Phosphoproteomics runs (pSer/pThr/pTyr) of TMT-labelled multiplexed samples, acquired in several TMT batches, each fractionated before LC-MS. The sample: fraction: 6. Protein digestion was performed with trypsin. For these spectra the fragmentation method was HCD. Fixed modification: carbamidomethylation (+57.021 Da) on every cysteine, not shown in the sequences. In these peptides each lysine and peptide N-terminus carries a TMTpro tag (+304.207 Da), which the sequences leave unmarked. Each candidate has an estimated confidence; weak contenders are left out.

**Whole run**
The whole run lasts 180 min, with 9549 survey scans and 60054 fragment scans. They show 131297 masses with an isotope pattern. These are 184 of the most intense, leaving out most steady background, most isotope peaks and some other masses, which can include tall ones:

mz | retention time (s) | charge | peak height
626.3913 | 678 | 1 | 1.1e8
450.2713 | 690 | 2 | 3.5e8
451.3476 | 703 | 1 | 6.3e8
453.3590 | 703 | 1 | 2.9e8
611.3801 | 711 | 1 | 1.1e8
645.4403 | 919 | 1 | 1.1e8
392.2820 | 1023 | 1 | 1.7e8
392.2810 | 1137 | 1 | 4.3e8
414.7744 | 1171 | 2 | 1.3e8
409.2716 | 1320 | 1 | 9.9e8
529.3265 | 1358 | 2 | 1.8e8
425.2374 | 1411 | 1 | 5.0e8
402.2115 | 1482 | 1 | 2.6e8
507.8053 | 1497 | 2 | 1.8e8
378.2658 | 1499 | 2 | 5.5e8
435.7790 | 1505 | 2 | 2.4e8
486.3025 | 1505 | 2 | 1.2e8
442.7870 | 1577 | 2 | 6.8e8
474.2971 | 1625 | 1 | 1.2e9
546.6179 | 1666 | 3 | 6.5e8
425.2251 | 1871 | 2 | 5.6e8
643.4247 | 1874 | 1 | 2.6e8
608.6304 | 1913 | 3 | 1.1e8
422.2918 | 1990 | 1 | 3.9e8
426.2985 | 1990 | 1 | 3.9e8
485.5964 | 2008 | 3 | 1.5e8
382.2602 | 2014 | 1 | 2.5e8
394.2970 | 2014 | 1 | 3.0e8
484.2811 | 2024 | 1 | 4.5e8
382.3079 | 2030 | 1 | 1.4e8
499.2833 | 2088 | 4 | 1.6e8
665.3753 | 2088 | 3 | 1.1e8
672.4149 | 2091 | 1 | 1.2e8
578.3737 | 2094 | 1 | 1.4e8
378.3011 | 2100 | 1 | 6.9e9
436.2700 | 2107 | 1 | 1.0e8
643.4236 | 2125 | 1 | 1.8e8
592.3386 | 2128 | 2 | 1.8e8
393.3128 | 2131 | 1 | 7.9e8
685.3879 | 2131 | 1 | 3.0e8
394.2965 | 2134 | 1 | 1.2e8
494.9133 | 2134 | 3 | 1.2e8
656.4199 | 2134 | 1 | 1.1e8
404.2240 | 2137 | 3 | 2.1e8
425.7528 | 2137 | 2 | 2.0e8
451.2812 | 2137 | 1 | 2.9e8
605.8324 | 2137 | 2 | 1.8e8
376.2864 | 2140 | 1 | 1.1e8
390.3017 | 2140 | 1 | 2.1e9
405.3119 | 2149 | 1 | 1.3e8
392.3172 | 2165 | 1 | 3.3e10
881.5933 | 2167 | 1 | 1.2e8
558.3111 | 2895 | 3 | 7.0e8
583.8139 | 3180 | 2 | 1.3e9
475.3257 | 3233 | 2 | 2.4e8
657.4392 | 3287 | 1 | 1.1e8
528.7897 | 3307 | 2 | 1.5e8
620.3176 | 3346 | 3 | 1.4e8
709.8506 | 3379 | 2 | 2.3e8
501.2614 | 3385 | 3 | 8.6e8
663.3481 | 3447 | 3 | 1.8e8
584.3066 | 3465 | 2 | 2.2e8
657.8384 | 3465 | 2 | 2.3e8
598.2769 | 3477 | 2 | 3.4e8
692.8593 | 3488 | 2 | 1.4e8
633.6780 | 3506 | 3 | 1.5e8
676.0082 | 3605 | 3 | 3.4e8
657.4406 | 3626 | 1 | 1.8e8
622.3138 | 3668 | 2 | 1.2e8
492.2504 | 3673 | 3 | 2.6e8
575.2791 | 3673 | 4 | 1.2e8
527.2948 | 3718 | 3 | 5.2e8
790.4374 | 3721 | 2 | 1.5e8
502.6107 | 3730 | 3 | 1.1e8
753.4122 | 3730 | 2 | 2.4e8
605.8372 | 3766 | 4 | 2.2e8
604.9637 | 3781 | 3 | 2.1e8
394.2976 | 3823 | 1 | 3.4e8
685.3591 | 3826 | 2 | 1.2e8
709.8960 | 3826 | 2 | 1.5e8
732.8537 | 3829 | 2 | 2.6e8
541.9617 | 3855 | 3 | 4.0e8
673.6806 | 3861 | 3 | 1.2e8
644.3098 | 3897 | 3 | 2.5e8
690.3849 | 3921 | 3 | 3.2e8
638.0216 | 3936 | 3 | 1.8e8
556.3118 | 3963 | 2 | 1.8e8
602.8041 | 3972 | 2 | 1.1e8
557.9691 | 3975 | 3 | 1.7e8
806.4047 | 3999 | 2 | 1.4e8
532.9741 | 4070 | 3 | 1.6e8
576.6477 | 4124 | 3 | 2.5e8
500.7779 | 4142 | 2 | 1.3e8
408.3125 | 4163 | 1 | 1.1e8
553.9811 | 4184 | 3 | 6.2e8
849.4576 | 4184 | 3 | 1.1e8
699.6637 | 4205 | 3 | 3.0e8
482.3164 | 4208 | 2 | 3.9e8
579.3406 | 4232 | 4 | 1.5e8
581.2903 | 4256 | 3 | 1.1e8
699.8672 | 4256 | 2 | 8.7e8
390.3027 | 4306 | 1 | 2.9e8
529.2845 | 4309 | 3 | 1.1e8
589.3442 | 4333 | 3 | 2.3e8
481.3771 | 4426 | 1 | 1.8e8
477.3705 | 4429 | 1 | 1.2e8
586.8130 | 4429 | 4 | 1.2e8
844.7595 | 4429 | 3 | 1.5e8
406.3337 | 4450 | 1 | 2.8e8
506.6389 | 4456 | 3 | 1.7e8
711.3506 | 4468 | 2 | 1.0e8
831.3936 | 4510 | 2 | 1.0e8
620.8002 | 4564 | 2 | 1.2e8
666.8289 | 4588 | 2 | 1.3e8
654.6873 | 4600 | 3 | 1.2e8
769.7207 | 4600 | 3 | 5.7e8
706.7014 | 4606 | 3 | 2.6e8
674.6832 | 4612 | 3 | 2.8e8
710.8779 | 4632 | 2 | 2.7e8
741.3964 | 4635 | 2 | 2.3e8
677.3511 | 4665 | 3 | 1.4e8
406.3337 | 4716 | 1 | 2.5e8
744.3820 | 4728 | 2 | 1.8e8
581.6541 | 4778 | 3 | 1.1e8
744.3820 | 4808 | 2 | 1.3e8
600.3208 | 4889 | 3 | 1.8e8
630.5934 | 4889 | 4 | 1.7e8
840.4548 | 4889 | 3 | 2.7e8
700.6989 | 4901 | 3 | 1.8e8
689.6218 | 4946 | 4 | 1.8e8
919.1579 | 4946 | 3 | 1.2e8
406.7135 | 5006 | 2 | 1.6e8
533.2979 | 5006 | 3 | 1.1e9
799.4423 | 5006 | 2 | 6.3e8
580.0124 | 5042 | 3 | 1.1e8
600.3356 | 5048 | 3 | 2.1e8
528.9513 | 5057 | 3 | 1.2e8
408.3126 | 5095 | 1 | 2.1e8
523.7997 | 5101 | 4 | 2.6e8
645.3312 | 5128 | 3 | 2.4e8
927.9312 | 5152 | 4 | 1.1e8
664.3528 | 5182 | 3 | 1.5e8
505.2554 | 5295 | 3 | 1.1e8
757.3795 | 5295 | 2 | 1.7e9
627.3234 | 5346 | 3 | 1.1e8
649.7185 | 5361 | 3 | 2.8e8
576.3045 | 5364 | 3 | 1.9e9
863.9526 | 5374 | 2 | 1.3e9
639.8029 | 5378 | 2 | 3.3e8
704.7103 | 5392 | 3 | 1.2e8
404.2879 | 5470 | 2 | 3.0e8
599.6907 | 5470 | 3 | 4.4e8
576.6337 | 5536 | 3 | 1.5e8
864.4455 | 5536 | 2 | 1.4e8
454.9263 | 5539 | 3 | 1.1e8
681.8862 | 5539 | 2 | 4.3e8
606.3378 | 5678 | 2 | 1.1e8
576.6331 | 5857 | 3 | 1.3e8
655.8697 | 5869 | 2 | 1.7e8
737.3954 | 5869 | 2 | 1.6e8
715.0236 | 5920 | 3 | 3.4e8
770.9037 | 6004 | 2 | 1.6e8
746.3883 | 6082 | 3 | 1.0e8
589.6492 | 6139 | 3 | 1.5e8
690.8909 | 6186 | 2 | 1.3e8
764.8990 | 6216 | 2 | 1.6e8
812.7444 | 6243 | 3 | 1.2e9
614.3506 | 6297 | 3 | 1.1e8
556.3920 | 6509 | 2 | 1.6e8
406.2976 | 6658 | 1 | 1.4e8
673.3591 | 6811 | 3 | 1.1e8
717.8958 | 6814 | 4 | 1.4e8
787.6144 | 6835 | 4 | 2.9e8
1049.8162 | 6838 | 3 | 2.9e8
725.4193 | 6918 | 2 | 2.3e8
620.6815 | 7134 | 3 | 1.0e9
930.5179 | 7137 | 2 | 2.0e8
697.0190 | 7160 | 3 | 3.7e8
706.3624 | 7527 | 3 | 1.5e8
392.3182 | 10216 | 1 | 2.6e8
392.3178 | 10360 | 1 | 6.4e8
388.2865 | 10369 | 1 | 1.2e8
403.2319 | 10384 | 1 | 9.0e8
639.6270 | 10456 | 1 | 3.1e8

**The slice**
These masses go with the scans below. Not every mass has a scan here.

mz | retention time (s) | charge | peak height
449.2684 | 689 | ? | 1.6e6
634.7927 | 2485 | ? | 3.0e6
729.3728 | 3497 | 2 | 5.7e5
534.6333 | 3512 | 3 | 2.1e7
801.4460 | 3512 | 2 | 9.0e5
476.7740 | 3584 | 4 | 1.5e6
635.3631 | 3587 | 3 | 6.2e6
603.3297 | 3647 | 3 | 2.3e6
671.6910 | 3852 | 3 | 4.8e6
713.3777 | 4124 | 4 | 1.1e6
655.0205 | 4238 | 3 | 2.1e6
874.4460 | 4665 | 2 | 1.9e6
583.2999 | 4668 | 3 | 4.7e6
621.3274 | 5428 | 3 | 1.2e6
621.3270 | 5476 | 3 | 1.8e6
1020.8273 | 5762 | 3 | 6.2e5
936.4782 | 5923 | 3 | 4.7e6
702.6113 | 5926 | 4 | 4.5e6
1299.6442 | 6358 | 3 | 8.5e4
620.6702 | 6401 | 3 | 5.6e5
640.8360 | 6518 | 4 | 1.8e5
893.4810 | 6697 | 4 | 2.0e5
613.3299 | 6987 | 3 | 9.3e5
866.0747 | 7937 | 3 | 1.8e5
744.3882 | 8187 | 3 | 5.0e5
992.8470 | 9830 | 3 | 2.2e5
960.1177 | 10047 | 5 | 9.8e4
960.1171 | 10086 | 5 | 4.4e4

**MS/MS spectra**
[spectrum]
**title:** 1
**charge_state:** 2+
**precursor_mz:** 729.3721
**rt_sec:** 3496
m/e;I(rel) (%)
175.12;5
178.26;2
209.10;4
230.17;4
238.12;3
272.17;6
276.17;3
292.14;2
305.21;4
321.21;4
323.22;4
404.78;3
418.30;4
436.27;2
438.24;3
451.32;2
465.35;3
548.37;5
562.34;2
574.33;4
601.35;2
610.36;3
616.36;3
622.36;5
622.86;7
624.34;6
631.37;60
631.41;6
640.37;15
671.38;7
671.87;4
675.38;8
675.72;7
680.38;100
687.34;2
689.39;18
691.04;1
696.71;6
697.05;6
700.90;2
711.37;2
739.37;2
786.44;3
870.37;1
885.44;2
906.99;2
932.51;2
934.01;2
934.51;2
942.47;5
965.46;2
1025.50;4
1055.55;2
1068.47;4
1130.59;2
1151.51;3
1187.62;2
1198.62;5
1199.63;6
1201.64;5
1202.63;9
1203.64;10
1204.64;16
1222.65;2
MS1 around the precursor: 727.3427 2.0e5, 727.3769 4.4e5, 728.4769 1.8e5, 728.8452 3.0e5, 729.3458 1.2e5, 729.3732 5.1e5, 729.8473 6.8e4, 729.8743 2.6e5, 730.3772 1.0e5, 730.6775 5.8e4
Interpreted peaks: 175.12 = y(1) +R, 574.33 = y(5), 418.30 = b(1) +L, 885.44 = y(8)-H3PO4, 942.47 = y(9)-H3PO4, 786.44 = b(5)-H3PO4, 680.38 = prec-H3PO4++, 305.21 = whole tag
Proposed sequence: LGNQS[Phospho]LQASR
ID confidence: 45%
Competing matches: something unlisted (prob. 55%)

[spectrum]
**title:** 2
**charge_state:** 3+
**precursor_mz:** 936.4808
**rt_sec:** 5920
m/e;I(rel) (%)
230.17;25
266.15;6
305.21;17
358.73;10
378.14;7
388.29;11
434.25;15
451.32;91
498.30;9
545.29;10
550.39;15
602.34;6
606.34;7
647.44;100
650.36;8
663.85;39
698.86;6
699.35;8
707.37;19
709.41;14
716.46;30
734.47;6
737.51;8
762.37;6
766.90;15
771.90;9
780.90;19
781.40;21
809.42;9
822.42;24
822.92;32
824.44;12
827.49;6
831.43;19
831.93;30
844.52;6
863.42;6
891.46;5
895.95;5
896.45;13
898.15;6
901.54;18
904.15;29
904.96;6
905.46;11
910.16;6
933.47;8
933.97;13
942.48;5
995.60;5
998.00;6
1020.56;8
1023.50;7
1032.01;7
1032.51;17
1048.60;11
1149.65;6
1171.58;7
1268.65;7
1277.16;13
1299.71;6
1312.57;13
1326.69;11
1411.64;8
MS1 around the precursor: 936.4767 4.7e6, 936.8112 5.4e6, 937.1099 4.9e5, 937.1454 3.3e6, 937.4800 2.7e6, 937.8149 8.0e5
Interpreted peaks: 451.32 = y(1) +K, 550.39 = y(2) +V, 647.44 = y(3) +P, 737.51 = b(1) +K, 995.60 = b(3) +EE, 498.30 = b(3)++, 606.34 = b(5)++ +SE, 1326.69 = b(6) +D, 663.85 = b(6)++, 707.37 = b(7)++ +S, 780.90 = b(8)++ +F, 831.43 = b(9)++ +T, 904.96 = b(10)++ +F, 933.47 = b(11)++ +G, 716.46 = y(4)-H3PO4, 358.73 = y(4)-H3PO4++, 844.52 = y(5)-H3PO4, 901.54 = y(6)-H3PO4, 1048.60 = y(7)-H3PO4, 1149.65 = y(8)-H3PO4, 771.90 = b(8)-H2O++, 822.42 = b(9)-H2O++, 895.95 = b(10)-H2O++, 1032.01 = b(13)-H3PO4++, 305.21 = whole tag, 781.40 = b(8)++ isotope, 822.92 = b(9)-H2O++ isotope, 831.93 = b(9)++ isotope, 905.46 = b(10)++ isotope, 933.97 = b(11)++ isotope, 1032.51 = b(13)-H3PO4++ isotope
Proposed sequence: KEESEDSFTFGQS[Phospho]PVK
ID confidence: 98%

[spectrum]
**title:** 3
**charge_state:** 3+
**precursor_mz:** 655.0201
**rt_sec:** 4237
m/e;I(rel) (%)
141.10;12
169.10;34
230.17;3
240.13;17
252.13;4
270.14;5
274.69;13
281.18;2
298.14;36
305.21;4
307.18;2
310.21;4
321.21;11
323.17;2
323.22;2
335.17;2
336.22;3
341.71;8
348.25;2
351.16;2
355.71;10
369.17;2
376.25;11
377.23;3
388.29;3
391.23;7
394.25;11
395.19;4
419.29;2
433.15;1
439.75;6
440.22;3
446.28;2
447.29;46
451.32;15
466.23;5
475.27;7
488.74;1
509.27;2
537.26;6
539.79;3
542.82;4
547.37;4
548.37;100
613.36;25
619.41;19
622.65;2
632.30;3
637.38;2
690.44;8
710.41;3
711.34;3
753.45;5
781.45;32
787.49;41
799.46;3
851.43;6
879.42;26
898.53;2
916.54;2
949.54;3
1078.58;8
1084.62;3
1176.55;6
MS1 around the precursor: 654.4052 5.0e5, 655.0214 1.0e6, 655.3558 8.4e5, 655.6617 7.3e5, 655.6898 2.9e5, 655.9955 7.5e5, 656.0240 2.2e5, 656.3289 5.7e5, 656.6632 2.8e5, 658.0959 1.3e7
Interpreted peaks: 451.32 = y(1) +K, 548.37 = y(2) +P, 274.69 = y(2)++, 619.41 = y(3) +A, 310.21 = y(3)++, 690.44 = y(4) +A, 787.49 = y(5) +P, 394.25 = y(5)++, 916.54 = y(6) +E, 1084.62 = y(8) +PA, 542.82 = y(8)++, 376.25 = b(1) +A, 447.29 = b(2) +A, 711.34 = b(4) +PS[Phospho], 879.42 = b(6) +PA, 1176.55 = b(9) +PAE, 898.53 = y(6)-H2O, 613.36 = b(4)-H3PO4, 710.41 = b(5)-H3PO4, 781.45 = b(6)-H3PO4, 949.54 = b(8)-H3PO4, 1078.58 = b(9)-H3PO4, 348.25 = a(1), 419.29 = a(2), 851.43 = a(6), 141.10 = internal AP-CO, 169.10 = internal AP, 240.13 = internal APA, 298.14 = internal PAE, 369.17 = internal APAE, 395.19 = internal PAEP, 433.15 = internal APS[Phospho]P, 466.23 = internal PAPAE, 537.26 = internal PAEPAA, 305.21 = whole tag
Proposed sequence: AAPS[Phospho]PAPAEPAAPK
ID confidence: 99%

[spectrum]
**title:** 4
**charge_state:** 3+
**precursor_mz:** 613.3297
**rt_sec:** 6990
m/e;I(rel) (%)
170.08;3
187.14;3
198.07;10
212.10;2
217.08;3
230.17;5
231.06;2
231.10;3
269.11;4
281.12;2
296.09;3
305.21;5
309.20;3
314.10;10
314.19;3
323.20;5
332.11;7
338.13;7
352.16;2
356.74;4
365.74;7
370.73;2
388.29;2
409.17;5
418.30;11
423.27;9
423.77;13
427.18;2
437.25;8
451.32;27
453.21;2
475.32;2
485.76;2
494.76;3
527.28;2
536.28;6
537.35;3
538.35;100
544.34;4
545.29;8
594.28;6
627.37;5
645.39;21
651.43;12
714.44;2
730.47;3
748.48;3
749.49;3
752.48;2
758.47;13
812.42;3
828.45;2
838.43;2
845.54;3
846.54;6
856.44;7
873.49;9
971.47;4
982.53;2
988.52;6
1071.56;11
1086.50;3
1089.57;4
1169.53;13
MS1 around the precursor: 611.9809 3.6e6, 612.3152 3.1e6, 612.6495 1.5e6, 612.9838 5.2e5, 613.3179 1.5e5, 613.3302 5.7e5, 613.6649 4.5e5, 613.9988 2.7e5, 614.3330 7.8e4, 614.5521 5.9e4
Interpreted peaks: 451.32 = y(1) +K, 538.35 = y(2) +S, 651.43 = y(3) +I, 752.48 = y(4) +T, 982.53 = y(6) +DD, 418.30 = b(1) +I, 475.32 = b(2) +G, 856.44 = b(5) +S[Phospho]TI, 971.47 = b(6) +D, 1086.50 = b(7) +D, 544.34 = b(3)-H3PO4, 645.39 = b(4)-H3PO4, 758.47 = b(5)-H3PO4, 838.43 = b(5)-H2O, 873.49 = b(6)-H3PO4, 988.52 = b(7)-H3PO4, 1089.57 = b(8)-H3PO4, 1169.53 = b(8)-H2O, 828.45 = a(5), 217.08 = internal DT, 231.06 = internal DD, 314.10 = internal DDT-H2O, 332.11 = internal DDT, 305.21 = whole tag
Proposed sequence: IGS[Phospho]TIDDTISK
ID confidence: 95%

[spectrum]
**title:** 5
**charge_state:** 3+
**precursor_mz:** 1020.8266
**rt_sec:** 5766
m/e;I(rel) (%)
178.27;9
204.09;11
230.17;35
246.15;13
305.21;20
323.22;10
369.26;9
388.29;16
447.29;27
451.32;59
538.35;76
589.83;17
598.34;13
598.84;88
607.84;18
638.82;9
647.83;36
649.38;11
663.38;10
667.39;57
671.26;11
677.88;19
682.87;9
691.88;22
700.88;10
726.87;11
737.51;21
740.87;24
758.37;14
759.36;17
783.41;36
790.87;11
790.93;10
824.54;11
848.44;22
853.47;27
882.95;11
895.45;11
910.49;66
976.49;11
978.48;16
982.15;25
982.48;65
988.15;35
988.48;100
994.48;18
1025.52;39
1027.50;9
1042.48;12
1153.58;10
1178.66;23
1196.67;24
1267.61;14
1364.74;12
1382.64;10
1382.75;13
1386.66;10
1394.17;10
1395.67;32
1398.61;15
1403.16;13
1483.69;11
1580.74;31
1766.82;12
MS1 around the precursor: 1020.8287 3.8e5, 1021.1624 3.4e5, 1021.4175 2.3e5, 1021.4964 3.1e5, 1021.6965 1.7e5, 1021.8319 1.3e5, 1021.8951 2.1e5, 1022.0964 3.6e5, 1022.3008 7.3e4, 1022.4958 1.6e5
Interpreted peaks: 451.32 = y(1) +K, 538.35 = y(2) +S, 667.39 = y(3) +E, 853.47 = y(4) +W, 910.49 = y(5) +G, 1025.52 = y(6) +D, 1153.58 = y(7) +Q, 1267.61 = y(8) +N, 1382.64 = y(9) +D, 1483.69 = y(10) +T, 1580.74 = y(11) +P, 790.87 = y(11)++, 1766.82 = y(12) +W, 737.51 = b(1) +K, 369.26 = b(1)++, 824.54 = b(2) +S, 647.83 = b(6)++, 740.87 = b(7)++ +W, 649.38 = y(3)-H2O, 447.29 = b(3)-H3PO4++, 1196.67 = b(6)-H3PO4, 598.84 = b(6)-H3PO4++, 638.82 = b(6)-H2O++, 1382.75 = b(7)-H3PO4, 691.88 = b(7)-H3PO4++, 790.93 = b(9)-H3PO4++, 848.44 = b(10)-H3PO4++, 671.26 = internal PTDNQD, 305.21 = whole tag
Proposed sequence: KSS[Phospho]TSDWPTDNQDGWESK
ID confidence: 90%

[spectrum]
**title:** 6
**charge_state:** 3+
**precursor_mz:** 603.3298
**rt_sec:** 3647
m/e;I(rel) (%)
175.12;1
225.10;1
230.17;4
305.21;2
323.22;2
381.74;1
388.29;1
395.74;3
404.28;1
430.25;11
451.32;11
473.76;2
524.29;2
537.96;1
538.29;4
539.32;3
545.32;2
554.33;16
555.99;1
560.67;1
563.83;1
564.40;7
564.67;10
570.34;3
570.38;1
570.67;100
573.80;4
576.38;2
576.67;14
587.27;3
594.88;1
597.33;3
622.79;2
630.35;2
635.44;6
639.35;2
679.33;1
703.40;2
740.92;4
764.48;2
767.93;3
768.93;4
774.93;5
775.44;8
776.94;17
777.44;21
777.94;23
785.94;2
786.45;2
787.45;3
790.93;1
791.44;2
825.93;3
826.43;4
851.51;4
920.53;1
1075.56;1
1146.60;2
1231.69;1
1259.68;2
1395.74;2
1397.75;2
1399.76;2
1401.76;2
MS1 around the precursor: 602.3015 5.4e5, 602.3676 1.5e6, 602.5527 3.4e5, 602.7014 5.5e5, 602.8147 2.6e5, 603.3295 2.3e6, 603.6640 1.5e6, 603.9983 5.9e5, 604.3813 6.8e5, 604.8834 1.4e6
Interpreted peaks: 451.32 = y(1) +K, 564.40 = y(2) +L, 635.44 = y(3) +A, 764.48 = y(4) +E, 851.51 = y(5) +S, 404.28 = b(1) +V, 395.74 = b(4)++ +RTE, 587.27 = b(7)++ +S[Phospho]SE, 622.79 = b(8)++ +A, 679.33 = b(9)++ +L, 920.53 = y(6)-H3PO4, 430.25 = b(5)-H3PO4++, 473.76 = b(6)-H3PO4++, 1075.56 = b(7)-H3PO4, 538.29 = b(7)-H3PO4++, 1146.60 = b(8)-H3PO4, 573.80 = b(8)-H3PO4++, 1259.68 = b(9)-H3PO4, 630.35 = b(9)-H3PO4++, 570.67 = prec-H3PO4+++, 597.33 = prec-H2O+++, 305.21 = whole tag
Proposed sequence: VRTES[Phospho]SEALK
ID confidence: 98%

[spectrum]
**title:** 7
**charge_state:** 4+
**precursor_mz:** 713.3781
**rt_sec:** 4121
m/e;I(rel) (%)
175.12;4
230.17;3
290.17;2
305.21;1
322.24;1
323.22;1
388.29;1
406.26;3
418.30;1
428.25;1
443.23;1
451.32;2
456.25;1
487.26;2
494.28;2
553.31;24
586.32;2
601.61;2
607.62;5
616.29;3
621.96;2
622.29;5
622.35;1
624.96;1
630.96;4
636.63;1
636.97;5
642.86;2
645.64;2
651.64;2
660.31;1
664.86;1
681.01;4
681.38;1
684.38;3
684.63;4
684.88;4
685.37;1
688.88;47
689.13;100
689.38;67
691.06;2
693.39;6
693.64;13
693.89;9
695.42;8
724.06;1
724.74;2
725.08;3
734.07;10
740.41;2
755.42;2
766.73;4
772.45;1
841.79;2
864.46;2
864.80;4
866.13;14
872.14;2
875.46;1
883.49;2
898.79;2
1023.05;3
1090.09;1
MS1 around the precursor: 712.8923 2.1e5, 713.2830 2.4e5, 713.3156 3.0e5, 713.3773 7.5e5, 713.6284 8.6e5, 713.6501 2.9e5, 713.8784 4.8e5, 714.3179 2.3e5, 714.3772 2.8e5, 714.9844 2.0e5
Interpreted peaks: 175.12 = y(1) +R, 456.25 = y(4) +PPS, 553.31 = y(5) +P, 622.35 = y(8)++ +KEE, 494.28 = b(6)++, 586.32 = b(8)++ +PS, 642.86 = b(9)++ +L, 766.73 = b(15)+++, 685.37 = y(10)-H3PO4++, 883.49 = y(14)-H3PO4++, 755.42 = b(12)-H3PO4++, 688.88 = prec-H3PO4++++, 305.21 = whole tag, 689.13 = prec-H3PO4++++ isotope, 689.38 = prec-H3PO4++++ 2nd isotope
Proposed sequence: DRPVSQPSLVGS[Phospho]KEEPPPSR
ID confidence: 90%

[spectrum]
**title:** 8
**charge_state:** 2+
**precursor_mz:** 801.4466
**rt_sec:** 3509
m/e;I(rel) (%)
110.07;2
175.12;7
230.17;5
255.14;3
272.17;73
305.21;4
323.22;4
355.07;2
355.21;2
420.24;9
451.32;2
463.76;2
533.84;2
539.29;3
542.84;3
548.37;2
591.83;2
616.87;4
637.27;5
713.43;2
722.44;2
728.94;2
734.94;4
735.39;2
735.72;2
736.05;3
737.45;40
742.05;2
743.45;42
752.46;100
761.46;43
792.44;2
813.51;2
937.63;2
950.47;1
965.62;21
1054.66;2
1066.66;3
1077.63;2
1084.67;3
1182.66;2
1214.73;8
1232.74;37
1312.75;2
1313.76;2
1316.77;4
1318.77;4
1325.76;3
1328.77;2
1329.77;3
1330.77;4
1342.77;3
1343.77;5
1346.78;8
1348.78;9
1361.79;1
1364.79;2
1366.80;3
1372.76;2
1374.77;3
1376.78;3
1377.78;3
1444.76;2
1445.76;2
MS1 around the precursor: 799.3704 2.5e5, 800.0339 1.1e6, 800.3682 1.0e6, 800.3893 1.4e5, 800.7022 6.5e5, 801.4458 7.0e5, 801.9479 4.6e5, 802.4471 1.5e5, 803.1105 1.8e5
Interpreted peaks: 175.12 = y(1) +R, 272.17 = y(2) +P, 637.27 = y(5) +PST[Phospho], 1182.66 = y(7) +LK, 591.83 = y(7)++, 420.24 = b(1) +D, 965.62 = b(3) +LK, 255.14 = y(2)-NH3, 355.21 = y(3)-H3PO4, 539.29 = y(5)-H3PO4, 1084.67 = y(7)-H3PO4, 542.84 = y(7)-H3PO4++, 1232.74 = b(6)-H3PO4, 616.87 = b(6)-H3PO4++, 937.63 = a(3), 752.46 = prec-H3PO4++, 792.44 = prec-H2O++, 305.21 = whole tag
Proposed sequence: DLKPST[Phospho]PR
ID confidence: 95%

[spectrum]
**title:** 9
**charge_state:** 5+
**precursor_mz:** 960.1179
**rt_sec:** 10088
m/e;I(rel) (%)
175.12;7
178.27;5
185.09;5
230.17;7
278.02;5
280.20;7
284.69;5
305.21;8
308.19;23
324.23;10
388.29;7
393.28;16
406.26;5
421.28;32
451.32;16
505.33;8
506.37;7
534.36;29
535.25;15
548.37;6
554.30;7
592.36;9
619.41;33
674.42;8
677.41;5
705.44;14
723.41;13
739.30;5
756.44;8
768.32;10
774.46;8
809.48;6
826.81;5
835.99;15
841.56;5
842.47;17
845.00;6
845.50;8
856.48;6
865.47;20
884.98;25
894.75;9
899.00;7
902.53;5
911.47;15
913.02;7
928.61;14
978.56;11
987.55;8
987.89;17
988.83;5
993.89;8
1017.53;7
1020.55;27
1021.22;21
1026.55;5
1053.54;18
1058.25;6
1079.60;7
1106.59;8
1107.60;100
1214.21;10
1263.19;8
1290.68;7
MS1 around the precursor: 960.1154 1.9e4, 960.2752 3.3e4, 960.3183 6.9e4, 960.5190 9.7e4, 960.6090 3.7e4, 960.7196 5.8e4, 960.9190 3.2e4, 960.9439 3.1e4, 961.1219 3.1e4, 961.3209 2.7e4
Interpreted peaks: 451.32 = y(1) +K, 619.41 = y(3) +PA, 928.61 = y(6) +PLV, 723.41 = y(10)++, 884.98 = y(13)++ +PPE, 406.26 = b(1) +T, 505.33 = b(2) +V, 592.36 = b(3) +S, 705.44 = b(4) +L, 865.47 = b(5) +C, 978.56 = b(6) +L, 1107.60 = b(7) +E, 674.42 = y(10)-H3PO4++, 835.99 = y(13)-H3PO4++, 1079.60 = a(7), 185.09 = internal PS, 308.19 = internal PPL, 324.23 = internal PLI, 421.28 = internal PPLI, 534.36 = internal PPLII, 305.21 = whole tag
Proposed sequence: TVSLCLEPPLIIPPSS[Phospho]PSPPLPTHIPPEPPRS[Phospho]PLVPAK
ID confidence: 40%
Competing matches: TVSLCLEPPLIIPPSSPS[Phospho]PPLPTHIPPEPPRS[Phospho]PLVPAK (prob. 35%); TVSLCLEPPLIIPPS[Phospho]SPSPPLPTHIPPEPPRS[Phospho]PLVPAK (prob. 10%); something unlisted (prob. 15%)

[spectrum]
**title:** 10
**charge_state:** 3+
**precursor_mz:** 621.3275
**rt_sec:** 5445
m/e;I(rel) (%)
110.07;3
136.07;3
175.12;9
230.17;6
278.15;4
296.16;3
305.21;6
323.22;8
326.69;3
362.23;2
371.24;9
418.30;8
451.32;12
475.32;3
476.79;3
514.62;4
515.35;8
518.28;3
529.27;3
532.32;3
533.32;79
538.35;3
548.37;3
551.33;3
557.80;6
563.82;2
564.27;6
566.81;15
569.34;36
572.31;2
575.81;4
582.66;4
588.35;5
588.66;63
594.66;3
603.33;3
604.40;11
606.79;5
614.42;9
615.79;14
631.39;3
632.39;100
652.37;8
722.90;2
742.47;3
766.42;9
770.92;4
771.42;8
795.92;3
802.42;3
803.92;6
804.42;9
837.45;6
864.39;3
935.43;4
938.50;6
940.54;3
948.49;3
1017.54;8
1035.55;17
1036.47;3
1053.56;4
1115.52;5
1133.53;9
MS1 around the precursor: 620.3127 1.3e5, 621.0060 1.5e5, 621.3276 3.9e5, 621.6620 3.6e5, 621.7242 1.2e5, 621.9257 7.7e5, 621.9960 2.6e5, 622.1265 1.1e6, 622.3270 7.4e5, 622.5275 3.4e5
Interpreted peaks: 175.12 = y(1) +R, 371.24 = y(3) +PV, 569.34 = y(5) +PT, 864.39 = y(7) +NT[Phospho], 935.43 = y(8) +A, 1036.47 = y(9) +T, 1133.53 = y(10) +P, 615.79 = y(11)++ +P, 418.30 = b(1) +I, 533.32 = b(2) +D, 632.39 = b(3) +V, 551.33 = y(5)-H2O, 652.37 = y(6)-H3PO4, 326.69 = y(6)-H3PO4++, 766.42 = y(7)-H3PO4, 837.45 = y(8)-H3PO4, 938.50 = y(9)-H3PO4, 1035.55 = y(10)-H3PO4, 1115.52 = y(10)-H2O, 518.28 = y(10)-H3PO4++, 566.81 = y(11)-H3PO4++, 606.79 = y(11)-H2O++, 604.40 = a(3), 278.15 = internal PPT-H2O, 296.16 = internal PPT, 305.21 = whole tag
Proposed sequence: IDVPPTANT[Phospho]PTPVR
ID confidence: 98%

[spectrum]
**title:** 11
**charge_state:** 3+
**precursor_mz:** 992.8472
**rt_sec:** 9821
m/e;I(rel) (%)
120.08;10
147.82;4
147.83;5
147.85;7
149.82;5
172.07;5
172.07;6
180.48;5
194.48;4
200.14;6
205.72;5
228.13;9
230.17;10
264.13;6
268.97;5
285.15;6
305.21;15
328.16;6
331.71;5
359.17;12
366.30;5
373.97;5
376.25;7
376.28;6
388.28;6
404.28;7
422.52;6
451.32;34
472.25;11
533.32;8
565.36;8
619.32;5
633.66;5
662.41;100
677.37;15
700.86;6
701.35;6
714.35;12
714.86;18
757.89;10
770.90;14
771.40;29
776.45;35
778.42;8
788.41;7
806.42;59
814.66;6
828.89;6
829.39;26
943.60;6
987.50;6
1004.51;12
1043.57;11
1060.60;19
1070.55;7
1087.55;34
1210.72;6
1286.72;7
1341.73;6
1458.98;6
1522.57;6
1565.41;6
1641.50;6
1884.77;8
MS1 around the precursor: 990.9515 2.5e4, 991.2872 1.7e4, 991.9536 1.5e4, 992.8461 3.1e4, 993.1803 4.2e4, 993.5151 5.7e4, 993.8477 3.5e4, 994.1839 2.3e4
Interpreted peaks: 451.32 = y(1) +K, 565.36 = y(2) +N, 662.41 = y(3) +P, 331.71 = y(3)++, 776.45 = y(4) +N, 1060.60 = y(7) +GNL, 404.28 = b(1) +V, 533.32 = b(2) +E, 677.37 = b(4) +GS, 806.42 = b(5) +E, 1004.51 = b(7) +PT, 1043.57 = y(7)-NH3, 788.41 = b(5)-H2O, 1087.55 = b(8)-H3PO4, 376.28 = a(1), 778.42 = a(5), 172.07 = internal GN, 200.14 = internal NL-CO, 228.13 = internal NL, 285.15 = internal IGN, 359.17 = internal PFN, 472.25 = internal PFNL, 619.32 = internal PFNLF, 120.08 = F immonium, 305.21 = whole tag
Proposed sequence: VEGSEPTT[Phospho]PFNLFIGNLNPNK
ID confidence: 98%

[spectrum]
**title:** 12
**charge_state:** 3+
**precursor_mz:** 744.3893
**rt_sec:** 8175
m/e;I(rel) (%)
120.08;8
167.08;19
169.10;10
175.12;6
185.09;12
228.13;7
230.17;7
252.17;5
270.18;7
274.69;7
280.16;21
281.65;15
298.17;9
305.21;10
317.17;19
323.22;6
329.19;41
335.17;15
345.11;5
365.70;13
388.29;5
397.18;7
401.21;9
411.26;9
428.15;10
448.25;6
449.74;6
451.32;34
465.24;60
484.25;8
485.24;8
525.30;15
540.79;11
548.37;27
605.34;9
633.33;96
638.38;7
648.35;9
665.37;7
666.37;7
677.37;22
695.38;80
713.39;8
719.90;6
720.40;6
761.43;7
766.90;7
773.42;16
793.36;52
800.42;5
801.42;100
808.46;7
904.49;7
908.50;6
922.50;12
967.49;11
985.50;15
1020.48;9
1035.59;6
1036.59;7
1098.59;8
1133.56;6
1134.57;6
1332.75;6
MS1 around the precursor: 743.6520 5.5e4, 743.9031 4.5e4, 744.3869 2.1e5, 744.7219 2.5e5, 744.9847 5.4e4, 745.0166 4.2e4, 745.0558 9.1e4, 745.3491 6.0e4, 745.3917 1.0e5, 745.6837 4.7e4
Interpreted peaks: 175.12 = y(1) +R, 329.19 = y(3) +PG, 793.36 = y(7), 397.18 = y(7)++, 1020.48 = y(9) +NI, 1133.56 = y(10) +L, 465.24 = b(1) +C, 633.33 = b(3) +PA, 801.42 = b(5) +PA, 985.50 = b(7) +PS, 1098.59 = b(8) +L, 485.24 = y(5)-H3PO4, 695.38 = y(7)-H3PO4, 808.46 = y(8)-H3PO4, 922.50 = y(9)-H3PO4, 1035.59 = y(10)-H3PO4, 1332.75 = y(13)-H3PO4, 967.49 = b(7)-H2O, 605.34 = a(3), 773.42 = a(5), 167.08 = internal PS-H2O, 169.10 = internal PA, 185.09 = internal PS, 228.13 = internal LN, 280.16 = internal PSL-H2O, 298.17 = internal PSL, 411.26 = internal PSLL, 525.30 = internal PSLLN, 638.38 = internal PSLLNI, 305.21 = whole tag, 1036.59 = y(10)-H3PO4 isotope, 1134.57 = y(10) isotope
Proposed sequence: CPAPAPSLLNIPLSS[Phospho]PGR
ID confidence: 85%
Competing matches: CPAPAPSLLNIPLS[Phospho]SPGR (prob. 10%)

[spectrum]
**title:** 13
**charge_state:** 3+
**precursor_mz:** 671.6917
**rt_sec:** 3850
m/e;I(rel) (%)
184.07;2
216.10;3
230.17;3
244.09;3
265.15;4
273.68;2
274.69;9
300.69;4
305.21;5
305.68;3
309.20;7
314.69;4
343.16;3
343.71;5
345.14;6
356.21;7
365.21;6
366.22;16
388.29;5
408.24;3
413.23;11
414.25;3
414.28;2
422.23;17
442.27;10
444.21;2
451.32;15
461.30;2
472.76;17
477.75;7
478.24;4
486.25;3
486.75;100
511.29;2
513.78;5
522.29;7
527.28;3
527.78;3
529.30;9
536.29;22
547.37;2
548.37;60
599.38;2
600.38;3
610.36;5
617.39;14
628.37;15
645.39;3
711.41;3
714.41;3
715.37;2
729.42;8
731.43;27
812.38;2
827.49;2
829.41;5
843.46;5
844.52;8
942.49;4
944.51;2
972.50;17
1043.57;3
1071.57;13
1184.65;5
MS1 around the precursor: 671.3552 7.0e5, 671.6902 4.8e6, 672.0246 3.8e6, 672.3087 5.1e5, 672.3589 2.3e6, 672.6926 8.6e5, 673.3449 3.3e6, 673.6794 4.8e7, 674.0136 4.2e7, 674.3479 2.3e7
Interpreted peaks: 451.32 = y(1) +K, 548.37 = y(2) +P, 274.69 = y(2)++, 715.37 = y(3) +S[Phospho], 829.41 = y(4) +N, 942.49 = y(5) +I, 442.27 = b(1) +H, 529.30 = b(2) +S, 265.15 = b(2)++, 628.37 = b(3) +V, 314.69 = b(3)++, 729.42 = b(4) +T, 365.21 = b(4)++, 843.46 = b(5) +N, 422.23 = b(5)++, 972.50 = b(6) +E, 486.75 = b(6)++, 1071.57 = b(7) +V, 536.29 = b(7)++, 1184.65 = b(8) +I, 617.39 = y(3)-H3PO4, 309.20 = y(3)-H3PO4++, 731.43 = y(4)-H3PO4, 812.38 = y(4)-NH3, 366.22 = y(4)-H3PO4++, 844.52 = y(5)-H3PO4, 511.29 = b(2)-H2O, 610.36 = b(3)-H2O, 305.68 = b(3)-H2O++, 711.41 = b(4)-H2O, 356.21 = b(4)-H2O++, 413.23 = b(5)-H2O++, 477.75 = b(6)-H2O++, 478.24 = b(6)-NH3++, 527.28 = b(7)-H2O++, 527.78 = b(7)-NH3++, 414.28 = a(1), 600.38 = a(3), 944.51 = a(6), 1043.57 = a(7), 216.10 = internal TN, 244.09 = internal NE, 343.16 = internal NEV, 345.14 = internal TNE, 444.21 = internal VTNE, 305.21 = whole tag
Proposed sequence: HSVTNEVINS[Phospho]PK
ID confidence: 99%

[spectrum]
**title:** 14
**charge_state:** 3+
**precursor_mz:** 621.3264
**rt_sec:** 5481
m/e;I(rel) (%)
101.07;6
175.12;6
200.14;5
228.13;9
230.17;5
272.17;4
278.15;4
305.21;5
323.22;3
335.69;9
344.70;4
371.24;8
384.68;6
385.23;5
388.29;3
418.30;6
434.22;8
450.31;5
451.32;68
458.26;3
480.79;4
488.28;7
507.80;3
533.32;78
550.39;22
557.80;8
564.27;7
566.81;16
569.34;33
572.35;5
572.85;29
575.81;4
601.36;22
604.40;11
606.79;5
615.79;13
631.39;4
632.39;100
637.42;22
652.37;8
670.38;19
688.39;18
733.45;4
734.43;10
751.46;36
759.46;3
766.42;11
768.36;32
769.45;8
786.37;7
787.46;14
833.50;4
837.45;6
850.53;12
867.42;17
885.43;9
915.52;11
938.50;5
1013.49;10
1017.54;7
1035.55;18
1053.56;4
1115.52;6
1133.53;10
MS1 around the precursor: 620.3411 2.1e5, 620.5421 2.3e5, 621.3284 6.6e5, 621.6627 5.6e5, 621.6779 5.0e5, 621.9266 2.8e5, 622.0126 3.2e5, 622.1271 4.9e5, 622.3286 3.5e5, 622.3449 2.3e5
The same precursor as scan 10. Recurring here: scan 10's b(1), b(2), b(3), y(1), y(3), y(5), y(10) and y(11)++.
Interpreted peaks: 175.12 = y(1) +R, 371.24 = y(3) +PV, 569.34 = y(5) +PT, 1133.53 = y(10), 615.79 = y(11)++ +P, 418.30 = b(1) +I, 533.32 = b(2) +D, 632.39 = b(3) +V, 228.13 = y(4)-NH3++, 652.37 = y(6)-H3PO4, 766.42 = y(7)-H3PO4, 837.45 = y(8)-H3PO4, 938.50 = y(9)-H3PO4, 1035.55 = y(10)-H3PO4, 1115.52 = y(10)-H2O, 566.81 = y(11)-H3PO4++, 606.79 = y(11)-H2O++, 604.40 = a(3), 305.21 = whole tag
Proposed sequence: IDVPPTANT[Phospho]PTPVR
ID confidence: 90%

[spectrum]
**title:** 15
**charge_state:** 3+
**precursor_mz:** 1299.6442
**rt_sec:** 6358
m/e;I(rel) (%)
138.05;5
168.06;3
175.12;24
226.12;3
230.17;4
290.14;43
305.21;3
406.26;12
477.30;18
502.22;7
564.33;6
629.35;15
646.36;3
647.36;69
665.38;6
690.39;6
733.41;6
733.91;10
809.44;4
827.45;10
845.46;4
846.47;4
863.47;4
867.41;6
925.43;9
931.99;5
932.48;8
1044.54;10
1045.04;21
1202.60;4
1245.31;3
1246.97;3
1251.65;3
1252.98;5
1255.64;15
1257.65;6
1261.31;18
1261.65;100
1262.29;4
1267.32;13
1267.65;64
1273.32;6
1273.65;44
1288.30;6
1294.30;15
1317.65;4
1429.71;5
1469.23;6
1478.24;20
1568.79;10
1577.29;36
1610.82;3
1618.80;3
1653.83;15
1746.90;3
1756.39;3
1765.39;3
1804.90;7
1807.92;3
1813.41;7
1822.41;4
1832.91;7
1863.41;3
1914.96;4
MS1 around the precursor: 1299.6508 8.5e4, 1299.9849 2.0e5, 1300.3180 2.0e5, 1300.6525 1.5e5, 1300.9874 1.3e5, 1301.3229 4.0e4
Interpreted peaks: 175.12 = y(1) +R, 290.14 = y(2) +D, 502.22 = y(4) +PD, 733.41 = y(13)++, 931.99 = y(17)++, 1044.54 = y(19)++ +PQ, 406.26 = b(1) +T, 477.30 = b(2) +A, 564.33 = b(3) +S, 665.38 = b(4) +T, 863.47 = b(6) +PT, 647.36 = b(4)-H2O, 845.46 = b(6)-H2O, 305.21 = whole tag, 733.91 = y(13)++ isotope, 846.47 = b(6)-H2O isotope, 932.48 = y(17)++ isotope, 1045.04 = y(19)++ isotope
Proposed sequence: TASTPTPPQTGGS[Phospho]LEPQPNGESPQVAVIIRPDDR
ID confidence: 40%
Competing matches: TASTPTPPQT[Phospho]GGSLEPQPNGESPQVAVIIRPDDR (prob. 25%); TASTPT[Phospho]PPQTGGSLEPQPNGESPQVAVIIRPDDR (prob. 20%); something unlisted (prob. 15%)

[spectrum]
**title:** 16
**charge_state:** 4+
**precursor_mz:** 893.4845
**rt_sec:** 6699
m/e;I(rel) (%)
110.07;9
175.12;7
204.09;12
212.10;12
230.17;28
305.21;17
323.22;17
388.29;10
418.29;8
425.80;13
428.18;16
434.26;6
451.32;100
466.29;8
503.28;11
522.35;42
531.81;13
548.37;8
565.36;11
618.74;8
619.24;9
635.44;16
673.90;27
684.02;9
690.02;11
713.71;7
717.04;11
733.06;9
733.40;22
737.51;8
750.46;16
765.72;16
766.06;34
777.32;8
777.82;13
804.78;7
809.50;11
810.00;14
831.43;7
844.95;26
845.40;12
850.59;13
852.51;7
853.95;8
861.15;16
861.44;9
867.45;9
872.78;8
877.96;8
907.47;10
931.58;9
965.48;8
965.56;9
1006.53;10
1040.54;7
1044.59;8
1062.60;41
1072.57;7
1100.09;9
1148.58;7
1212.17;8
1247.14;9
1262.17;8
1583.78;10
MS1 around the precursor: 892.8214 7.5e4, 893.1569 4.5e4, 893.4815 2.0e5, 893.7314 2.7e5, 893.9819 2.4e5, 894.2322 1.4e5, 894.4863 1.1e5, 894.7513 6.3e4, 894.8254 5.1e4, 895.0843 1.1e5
Interpreted peaks: 451.32 = y(1) +K, 522.35 = y(2) +A, 635.44 = y(3) +L, 750.46 = y(4) +D, 965.56 = y(6) +NT, 1062.60 = y(7) +P, 531.81 = y(7)++, 737.51 = b(1) +K, 850.59 = b(2) +L, 425.80 = b(2)++, 765.72 = b(15)+++, 907.47 = b(19)+++, 1044.59 = y(7)-H2O, 1006.53 = y(16)-H2O++, 673.90 = b(7)-H3PO4++, 212.10 = internal PN, 428.18 = internal PNTD, 110.07 = H immonium, 305.21 = whole tag, 766.06 = b(15)+++ isotope
Proposed sequence: KLPLGCS[Phospho]PETHGTVEITPNTDLAK
ID confidence: 70%
Competing matches: KLPLGCSPETHGTVEIT[Phospho]PNTDLAK (prob. 5%); something unlisted (prob. 25%)

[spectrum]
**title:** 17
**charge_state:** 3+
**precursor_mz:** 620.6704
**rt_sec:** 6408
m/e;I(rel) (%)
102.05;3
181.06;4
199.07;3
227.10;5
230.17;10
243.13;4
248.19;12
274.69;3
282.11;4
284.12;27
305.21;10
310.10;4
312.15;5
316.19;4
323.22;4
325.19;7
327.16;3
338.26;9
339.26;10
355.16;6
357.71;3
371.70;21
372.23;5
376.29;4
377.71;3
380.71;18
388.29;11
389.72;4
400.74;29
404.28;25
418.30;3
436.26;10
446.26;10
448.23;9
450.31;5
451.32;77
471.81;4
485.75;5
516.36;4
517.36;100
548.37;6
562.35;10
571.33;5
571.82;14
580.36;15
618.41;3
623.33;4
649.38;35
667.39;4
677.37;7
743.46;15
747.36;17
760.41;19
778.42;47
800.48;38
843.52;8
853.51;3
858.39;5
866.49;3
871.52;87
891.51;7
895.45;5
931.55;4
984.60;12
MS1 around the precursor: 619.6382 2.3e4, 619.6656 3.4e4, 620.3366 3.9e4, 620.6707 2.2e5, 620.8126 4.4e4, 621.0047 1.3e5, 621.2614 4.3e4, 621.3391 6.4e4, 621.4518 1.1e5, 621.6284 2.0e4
Interpreted peaks: 451.32 = y(1) +K, 580.36 = y(2) +E, 747.36 = y(3) +S[Phospho], 404.28 = b(1) +V, 517.36 = b(2) +I, 743.46 = b(4) +PE, 800.48 = b(5) +G, 871.52 = b(6) +A, 984.60 = b(7) +L, 562.35 = y(2)-H2O, 649.38 = y(3)-H3PO4, 325.19 = y(3)-H3PO4++, 778.42 = y(4)-H3PO4, 858.39 = y(4)-H2O, 389.72 = y(4)-H3PO4++, 891.51 = y(5)-H3PO4, 446.26 = y(5)-H3PO4++, 623.33 = y(9)-H3PO4++, 853.51 = b(6)-H2O, 376.29 = a(1), 843.52 = a(6), 227.10 = internal PE, 243.13 = internal LE, 284.12 = internal PEG, 355.16 = internal PEGA, 102.05 = E immonium, 305.21 = whole tag
Proposed sequence: VIPEGALES[Phospho]EK
ID confidence: 99%

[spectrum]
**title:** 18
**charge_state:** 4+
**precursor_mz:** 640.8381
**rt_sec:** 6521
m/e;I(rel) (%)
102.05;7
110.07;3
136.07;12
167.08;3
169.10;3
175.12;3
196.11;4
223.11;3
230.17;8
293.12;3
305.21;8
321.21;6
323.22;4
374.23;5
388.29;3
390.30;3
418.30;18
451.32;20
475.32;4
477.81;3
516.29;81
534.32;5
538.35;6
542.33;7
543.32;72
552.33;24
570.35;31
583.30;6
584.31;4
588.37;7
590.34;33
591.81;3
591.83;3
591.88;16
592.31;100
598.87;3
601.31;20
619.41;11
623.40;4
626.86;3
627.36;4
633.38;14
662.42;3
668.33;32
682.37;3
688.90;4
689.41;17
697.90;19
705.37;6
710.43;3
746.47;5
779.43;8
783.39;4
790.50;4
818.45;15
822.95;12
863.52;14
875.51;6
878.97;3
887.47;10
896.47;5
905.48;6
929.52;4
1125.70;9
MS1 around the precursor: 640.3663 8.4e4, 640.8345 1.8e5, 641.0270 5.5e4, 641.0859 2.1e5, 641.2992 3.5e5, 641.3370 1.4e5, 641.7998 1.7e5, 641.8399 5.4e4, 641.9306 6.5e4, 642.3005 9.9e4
Interpreted peaks: 451.32 = y(1) +K, 477.81 = y(5)++, 542.33 = y(6)++ +E, 598.87 = y(7)++ +L, 682.37 = y(8)++ +S[Phospho], 475.32 = b(2) +GL, 590.34 = b(3) +D, 689.41 = b(4) +V, 818.45 = b(5) +E, 905.48 = b(6) +S, 633.38 = y(8)-H3PO4++, 697.90 = y(9)-H3PO4++, 779.43 = y(10)-H3PO4++, 822.95 = y(11)-H3PO4++, 887.47 = b(6)-H2O, 102.05 = E immonium, 110.07 = H immonium, 136.07 = Y immonium, 305.21 = whole tag
Proposed sequence: GLDVESYES[Phospho]LERPLHK
ID confidence: 98%

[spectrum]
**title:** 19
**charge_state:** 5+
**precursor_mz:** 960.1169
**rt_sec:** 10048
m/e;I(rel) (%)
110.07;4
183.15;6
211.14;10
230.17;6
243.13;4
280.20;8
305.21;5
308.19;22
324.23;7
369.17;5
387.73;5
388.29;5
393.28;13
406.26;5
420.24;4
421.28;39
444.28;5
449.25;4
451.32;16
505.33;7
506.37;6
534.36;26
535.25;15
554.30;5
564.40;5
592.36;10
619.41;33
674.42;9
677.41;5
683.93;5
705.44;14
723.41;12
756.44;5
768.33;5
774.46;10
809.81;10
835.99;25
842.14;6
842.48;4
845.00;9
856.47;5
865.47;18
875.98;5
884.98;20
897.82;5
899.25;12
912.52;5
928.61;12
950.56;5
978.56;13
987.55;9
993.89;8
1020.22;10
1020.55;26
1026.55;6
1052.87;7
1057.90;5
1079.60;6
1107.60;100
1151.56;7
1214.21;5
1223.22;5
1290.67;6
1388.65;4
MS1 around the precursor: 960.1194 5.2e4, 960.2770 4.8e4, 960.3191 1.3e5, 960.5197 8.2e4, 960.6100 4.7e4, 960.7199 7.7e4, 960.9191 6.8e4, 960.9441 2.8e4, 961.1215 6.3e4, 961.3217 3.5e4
Interpreted peaks: 451.32 = y(1) +K, 619.41 = y(3) +PA, 928.61 = y(6) +PLV, 723.41 = y(10)++, 884.98 = y(13)++ +PPE, 842.14 = y(20)+++, 1052.87 = y(26)+++, 406.26 = b(1) +T, 505.33 = b(2) +V, 592.36 = b(3) +S, 705.44 = b(4) +L, 865.47 = b(5) +C, 978.56 = b(6) +L, 1107.60 = b(7) +E, 674.42 = y(10)-H3PO4++, 835.99 = y(13)-H3PO4++, 875.98 = y(13)-H2O++, 950.56 = a(6), 1079.60 = a(7), 183.15 = internal PL-CO, 211.14 = internal PL, 243.13 = internal LE, 308.19 = internal PPL, 324.23 = internal PLI, 421.28 = internal PPLI, 449.25 = internal LPTH, 534.36 = internal PPLII, 110.07 = H immonium, 305.21 = whole tag
Proposed sequence: TVSLCLEPPLIIPPSS[Phospho]PSPPLPTHIPPEPPRS[Phospho]PLVPAK
ID confidence: 35%
Competing matches: TVSLCLEPPLIIPPSSPS[Phospho]PPLPTHIPPEPPRS[Phospho]PLVPAK (prob. 35%); TVSLCLEPPLIIPPS[Phospho]SPSPPLPTHIPPEPPRS[Phospho]PLVPAK (prob. 10%); TVSLCLEPPLIIPPSSPSPPLPT[Phospho]HIPPEPPRS[Phospho]PLVPAK (prob. 5%); something unlisted (prob. 15%)

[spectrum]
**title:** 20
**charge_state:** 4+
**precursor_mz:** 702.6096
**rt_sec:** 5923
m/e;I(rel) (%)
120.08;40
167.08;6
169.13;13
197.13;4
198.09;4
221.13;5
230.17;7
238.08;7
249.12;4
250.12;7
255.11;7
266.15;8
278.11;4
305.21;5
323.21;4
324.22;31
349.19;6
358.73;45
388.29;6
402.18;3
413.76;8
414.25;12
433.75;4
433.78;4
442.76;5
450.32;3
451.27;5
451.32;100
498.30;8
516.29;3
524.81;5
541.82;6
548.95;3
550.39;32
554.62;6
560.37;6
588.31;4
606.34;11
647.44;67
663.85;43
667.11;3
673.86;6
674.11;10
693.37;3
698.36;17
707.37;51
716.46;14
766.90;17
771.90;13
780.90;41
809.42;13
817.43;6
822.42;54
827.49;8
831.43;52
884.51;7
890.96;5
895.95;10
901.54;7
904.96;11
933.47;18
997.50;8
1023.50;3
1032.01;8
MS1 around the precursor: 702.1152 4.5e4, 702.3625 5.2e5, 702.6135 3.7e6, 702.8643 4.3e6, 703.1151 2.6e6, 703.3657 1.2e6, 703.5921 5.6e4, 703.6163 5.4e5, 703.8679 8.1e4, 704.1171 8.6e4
Same neutral mass as scan 2, at another charge and at about the same time. The peaks in common include scan 2's b(7)++, b(8)++, b(9)++, b(10)++, b(11)++, y(1), y(2) and y(3).
Interpreted peaks: 451.32 = y(1) +K, 550.39 = y(2) +V, 647.44 = y(3) +P, 324.22 = y(3)++, 433.78 = b(2)++ +KE, 498.30 = b(3)++ +E, 541.82 = b(4)++ +S, 606.34 = b(5)++ +E, 663.85 = b(6)++ +D, 707.37 = b(7)++ +S, 780.90 = b(8)++ +F, 831.43 = b(9)++ +T, 904.96 = b(10)++ +F, 933.47 = b(11)++ +G, 997.50 = b(12)++ +Q, 716.46 = y(4)-H3PO4, 358.73 = y(4)-H3PO4++, 901.54 = y(6)-H3PO4, 451.27 = y(6)-H3PO4++, 524.81 = y(7)-H3PO4++, 771.90 = b(8)-H2O++, 822.42 = b(9)-H2O++, 895.95 = b(10)-H2O++, 1032.01 = b(13)-H3PO4++, 169.13 = internal PV-CO, 197.13 = internal PV, 221.13 = internal FT-CO, 249.12 = internal FT, 120.08 = F immonium, 305.21 = whole tag
Proposed sequence: KEESEDSFTFGQS[Phospho]PVK
ID confidence: 99%

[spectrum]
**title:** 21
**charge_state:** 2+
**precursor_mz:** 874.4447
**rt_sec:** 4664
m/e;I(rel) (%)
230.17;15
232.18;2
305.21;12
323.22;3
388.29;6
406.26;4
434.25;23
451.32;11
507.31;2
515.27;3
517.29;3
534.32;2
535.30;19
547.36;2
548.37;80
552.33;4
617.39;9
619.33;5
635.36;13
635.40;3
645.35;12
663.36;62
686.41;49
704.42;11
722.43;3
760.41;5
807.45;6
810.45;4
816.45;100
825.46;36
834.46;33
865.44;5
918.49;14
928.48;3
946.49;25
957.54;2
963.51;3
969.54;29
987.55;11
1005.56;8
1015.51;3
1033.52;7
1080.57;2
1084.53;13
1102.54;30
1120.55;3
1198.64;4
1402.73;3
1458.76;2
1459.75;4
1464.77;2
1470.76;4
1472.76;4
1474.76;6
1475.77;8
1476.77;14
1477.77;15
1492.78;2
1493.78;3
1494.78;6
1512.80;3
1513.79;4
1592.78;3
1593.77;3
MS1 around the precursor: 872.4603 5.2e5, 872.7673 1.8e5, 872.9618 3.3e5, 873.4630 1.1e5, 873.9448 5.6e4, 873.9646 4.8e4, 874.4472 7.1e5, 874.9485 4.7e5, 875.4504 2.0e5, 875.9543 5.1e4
Interpreted peaks: 451.32 = y(1) +K, 548.37 = y(2) +P, 434.25 = b(1) +E, 535.30 = b(2) +T, 663.36 = b(3) +Q, 760.41 = b(4) +P, 946.49 = b(5) +W, 1033.52 = b(6) +S, 617.39 = y(3)-H3PO4, 704.42 = y(4)-H3PO4, 987.55 = y(6)-H3PO4, 517.29 = b(2)-H2O, 645.35 = b(3)-H2O, 928.48 = b(5)-H2O, 1015.51 = b(6)-H2O, 1102.54 = b(7)-H3PO4, 406.26 = a(1), 507.31 = a(2), 635.36 = a(3), 918.49 = a(5), 825.46 = prec-H3PO4++, 865.44 = prec-H2O++, 305.21 = whole tag
Proposed sequence: ETQPWSS[Phospho]PK
ID confidence: 95%

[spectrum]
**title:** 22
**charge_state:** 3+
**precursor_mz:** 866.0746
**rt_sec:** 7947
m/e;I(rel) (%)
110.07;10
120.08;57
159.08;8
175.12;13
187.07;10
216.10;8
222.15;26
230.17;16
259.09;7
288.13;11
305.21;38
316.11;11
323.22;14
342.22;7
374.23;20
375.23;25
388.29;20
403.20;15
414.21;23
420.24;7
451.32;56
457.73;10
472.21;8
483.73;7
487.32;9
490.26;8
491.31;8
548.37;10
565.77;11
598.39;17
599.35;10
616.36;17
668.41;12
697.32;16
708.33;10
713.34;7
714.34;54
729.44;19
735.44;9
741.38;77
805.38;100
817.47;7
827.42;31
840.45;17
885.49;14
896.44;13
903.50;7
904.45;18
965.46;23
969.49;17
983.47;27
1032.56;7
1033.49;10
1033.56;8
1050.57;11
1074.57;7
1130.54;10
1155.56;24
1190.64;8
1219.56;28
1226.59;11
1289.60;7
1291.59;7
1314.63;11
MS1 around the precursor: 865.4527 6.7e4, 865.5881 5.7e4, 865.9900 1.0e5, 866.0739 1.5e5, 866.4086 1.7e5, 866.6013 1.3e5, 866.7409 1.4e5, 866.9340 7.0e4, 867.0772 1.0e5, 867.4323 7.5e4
Interpreted peaks: 175.12 = y(1) +R, 375.23 = y(3) +SL, 490.26 = y(4) +D, 708.33 = y(6) +AM[Oxidation], 805.38 = y(7) +P, 403.20 = y(7)++, 904.45 = y(8) +V, 1033.49 = y(9) +E, 1219.56 = y(11) +GE, 472.21 = b(1) +S[Phospho], 714.34 = b(3) +LE, 827.42 = b(4) +L, 741.38 = y(7)-CH4SO, 840.45 = y(8)-CH4SO, 969.49 = y(9)-CH4SO, 1155.56 = y(11)-CH4SO, 1226.59 = y(12)-CH4SO, 487.32 = b(2)-H3PO4, 616.36 = b(3)-H3PO4, 729.44 = b(4)-H3PO4, 896.44 = b(5)-H2O, 903.50 = b(6)-H3PO4, 983.47 = b(6)-H2O, 1050.57 = b(7)-H3PO4, 1130.54 = b(7)-H2O, 159.08 = internal AS, 187.07 = internal GE, 216.10 = internal SAG, 259.09 = internal EE, 316.11 = internal GEE, 120.08 = F immonium, 305.21 = whole tag
Proposed sequence: S[Phospho]LELSSFASAGEEVPAM[Oxidation]DSLR
ID confidence: 99%

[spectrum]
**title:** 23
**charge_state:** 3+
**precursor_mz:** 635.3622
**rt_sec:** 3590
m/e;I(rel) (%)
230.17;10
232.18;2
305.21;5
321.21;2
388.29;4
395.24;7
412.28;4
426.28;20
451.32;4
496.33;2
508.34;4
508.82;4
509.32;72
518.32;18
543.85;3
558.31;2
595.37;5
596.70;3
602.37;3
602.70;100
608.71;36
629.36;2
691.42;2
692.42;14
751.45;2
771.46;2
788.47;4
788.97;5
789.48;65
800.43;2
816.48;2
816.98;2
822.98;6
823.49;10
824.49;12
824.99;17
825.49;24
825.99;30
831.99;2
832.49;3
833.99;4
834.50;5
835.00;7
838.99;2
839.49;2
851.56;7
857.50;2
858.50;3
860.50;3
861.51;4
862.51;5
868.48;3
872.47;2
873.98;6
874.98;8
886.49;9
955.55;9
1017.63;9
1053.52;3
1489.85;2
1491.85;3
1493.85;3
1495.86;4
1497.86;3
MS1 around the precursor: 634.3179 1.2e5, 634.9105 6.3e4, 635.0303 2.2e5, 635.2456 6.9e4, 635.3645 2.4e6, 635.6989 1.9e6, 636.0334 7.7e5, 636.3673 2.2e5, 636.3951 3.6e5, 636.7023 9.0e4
Interpreted peaks: 451.32 = y(1) +K, 508.34 = y(2) +G, 595.37 = y(3) +S, 692.42 = y(4) +P, 789.48 = y(5) +P, 395.24 = y(5)++, 1053.52 = y(7) +PS[Phospho], 851.56 = b(3) +GGK, 426.28 = b(3)++, 558.31 = b(5)++ +PS[Phospho], 771.46 = y(5)-H2O, 858.50 = y(6)-H3PO4, 955.55 = y(7)-H3PO4, 1017.63 = b(5)-H3PO4, 509.32 = b(5)-H3PO4++, 602.70 = prec-H3PO4+++, 629.36 = prec-H2O+++, 305.21 = whole tag
Proposed sequence: GGKPS[Phospho]PPSGK
ID confidence: 99%

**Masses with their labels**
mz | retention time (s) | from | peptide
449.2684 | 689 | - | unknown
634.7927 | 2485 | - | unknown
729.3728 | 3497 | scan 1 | LGNQS[Phospho]LQASR (only a guess)
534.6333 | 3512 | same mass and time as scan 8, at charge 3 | DLKPST[Phospho]PR
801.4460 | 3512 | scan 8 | DLKPST[Phospho]PR
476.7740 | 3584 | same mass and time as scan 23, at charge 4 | GGKPS[Phospho]PPSGK
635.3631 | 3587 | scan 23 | GGKPS[Phospho]PPSGK
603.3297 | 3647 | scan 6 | VRTES[Phospho]SEALK
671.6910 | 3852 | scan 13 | HSVTNEVINS[Phospho]PK
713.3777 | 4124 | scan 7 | DRPVSQPSLVGS[Phospho]KEEPPPSR
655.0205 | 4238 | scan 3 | AAPS[Phospho]PAPAEPAAPK
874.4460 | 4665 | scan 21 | ETQPWSS[Phospho]PK
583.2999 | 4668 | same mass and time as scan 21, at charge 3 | ETQPWSS[Phospho]PK
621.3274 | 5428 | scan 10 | IDVPPTANT[Phospho]PTPVR
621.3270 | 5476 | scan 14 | IDVPPTANT[Phospho]PTPVR
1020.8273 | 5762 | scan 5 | KSS[Phospho]TSDWPTDNQDGWESK
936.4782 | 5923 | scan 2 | KEESEDSFTFGQS[Phospho]PVK
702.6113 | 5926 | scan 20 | KEESEDSFTFGQS[Phospho]PVK
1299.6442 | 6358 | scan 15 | TASTPTPPQTGGS[Phospho]LEPQPNGESPQVAVIIRPDDR (only a guess)
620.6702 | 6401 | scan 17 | VIPEGALES[Phospho]EK
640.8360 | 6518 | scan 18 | GLDVESYES[Phospho]LERPLHK
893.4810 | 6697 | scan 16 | KLPLGCS[Phospho]PETHGTVEITPNTDLAK (uncertain)
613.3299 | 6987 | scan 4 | IGS[Phospho]TIDDTISK
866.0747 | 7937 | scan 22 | S[Phospho]LELSSFASAGEEVPAM[Oxidation]DSLR
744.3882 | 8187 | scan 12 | CPAPAPSLLNIPLSS[Phospho]PGR (site uncertain)
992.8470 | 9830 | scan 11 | VEGSEPTT[Phospho]PFNLFIGNLNPNK
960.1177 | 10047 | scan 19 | TVSLCLEPPLIIPPSS[Phospho]PSPPLPTHIPPEPPRS[Phospho]PLVPAK (site uncertain)
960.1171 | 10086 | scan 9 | TVSLCLEPPLIIPPSS[Phospho]PSPPLPTHIPPEPPRS[Phospho]PLVPAK (site uncertain)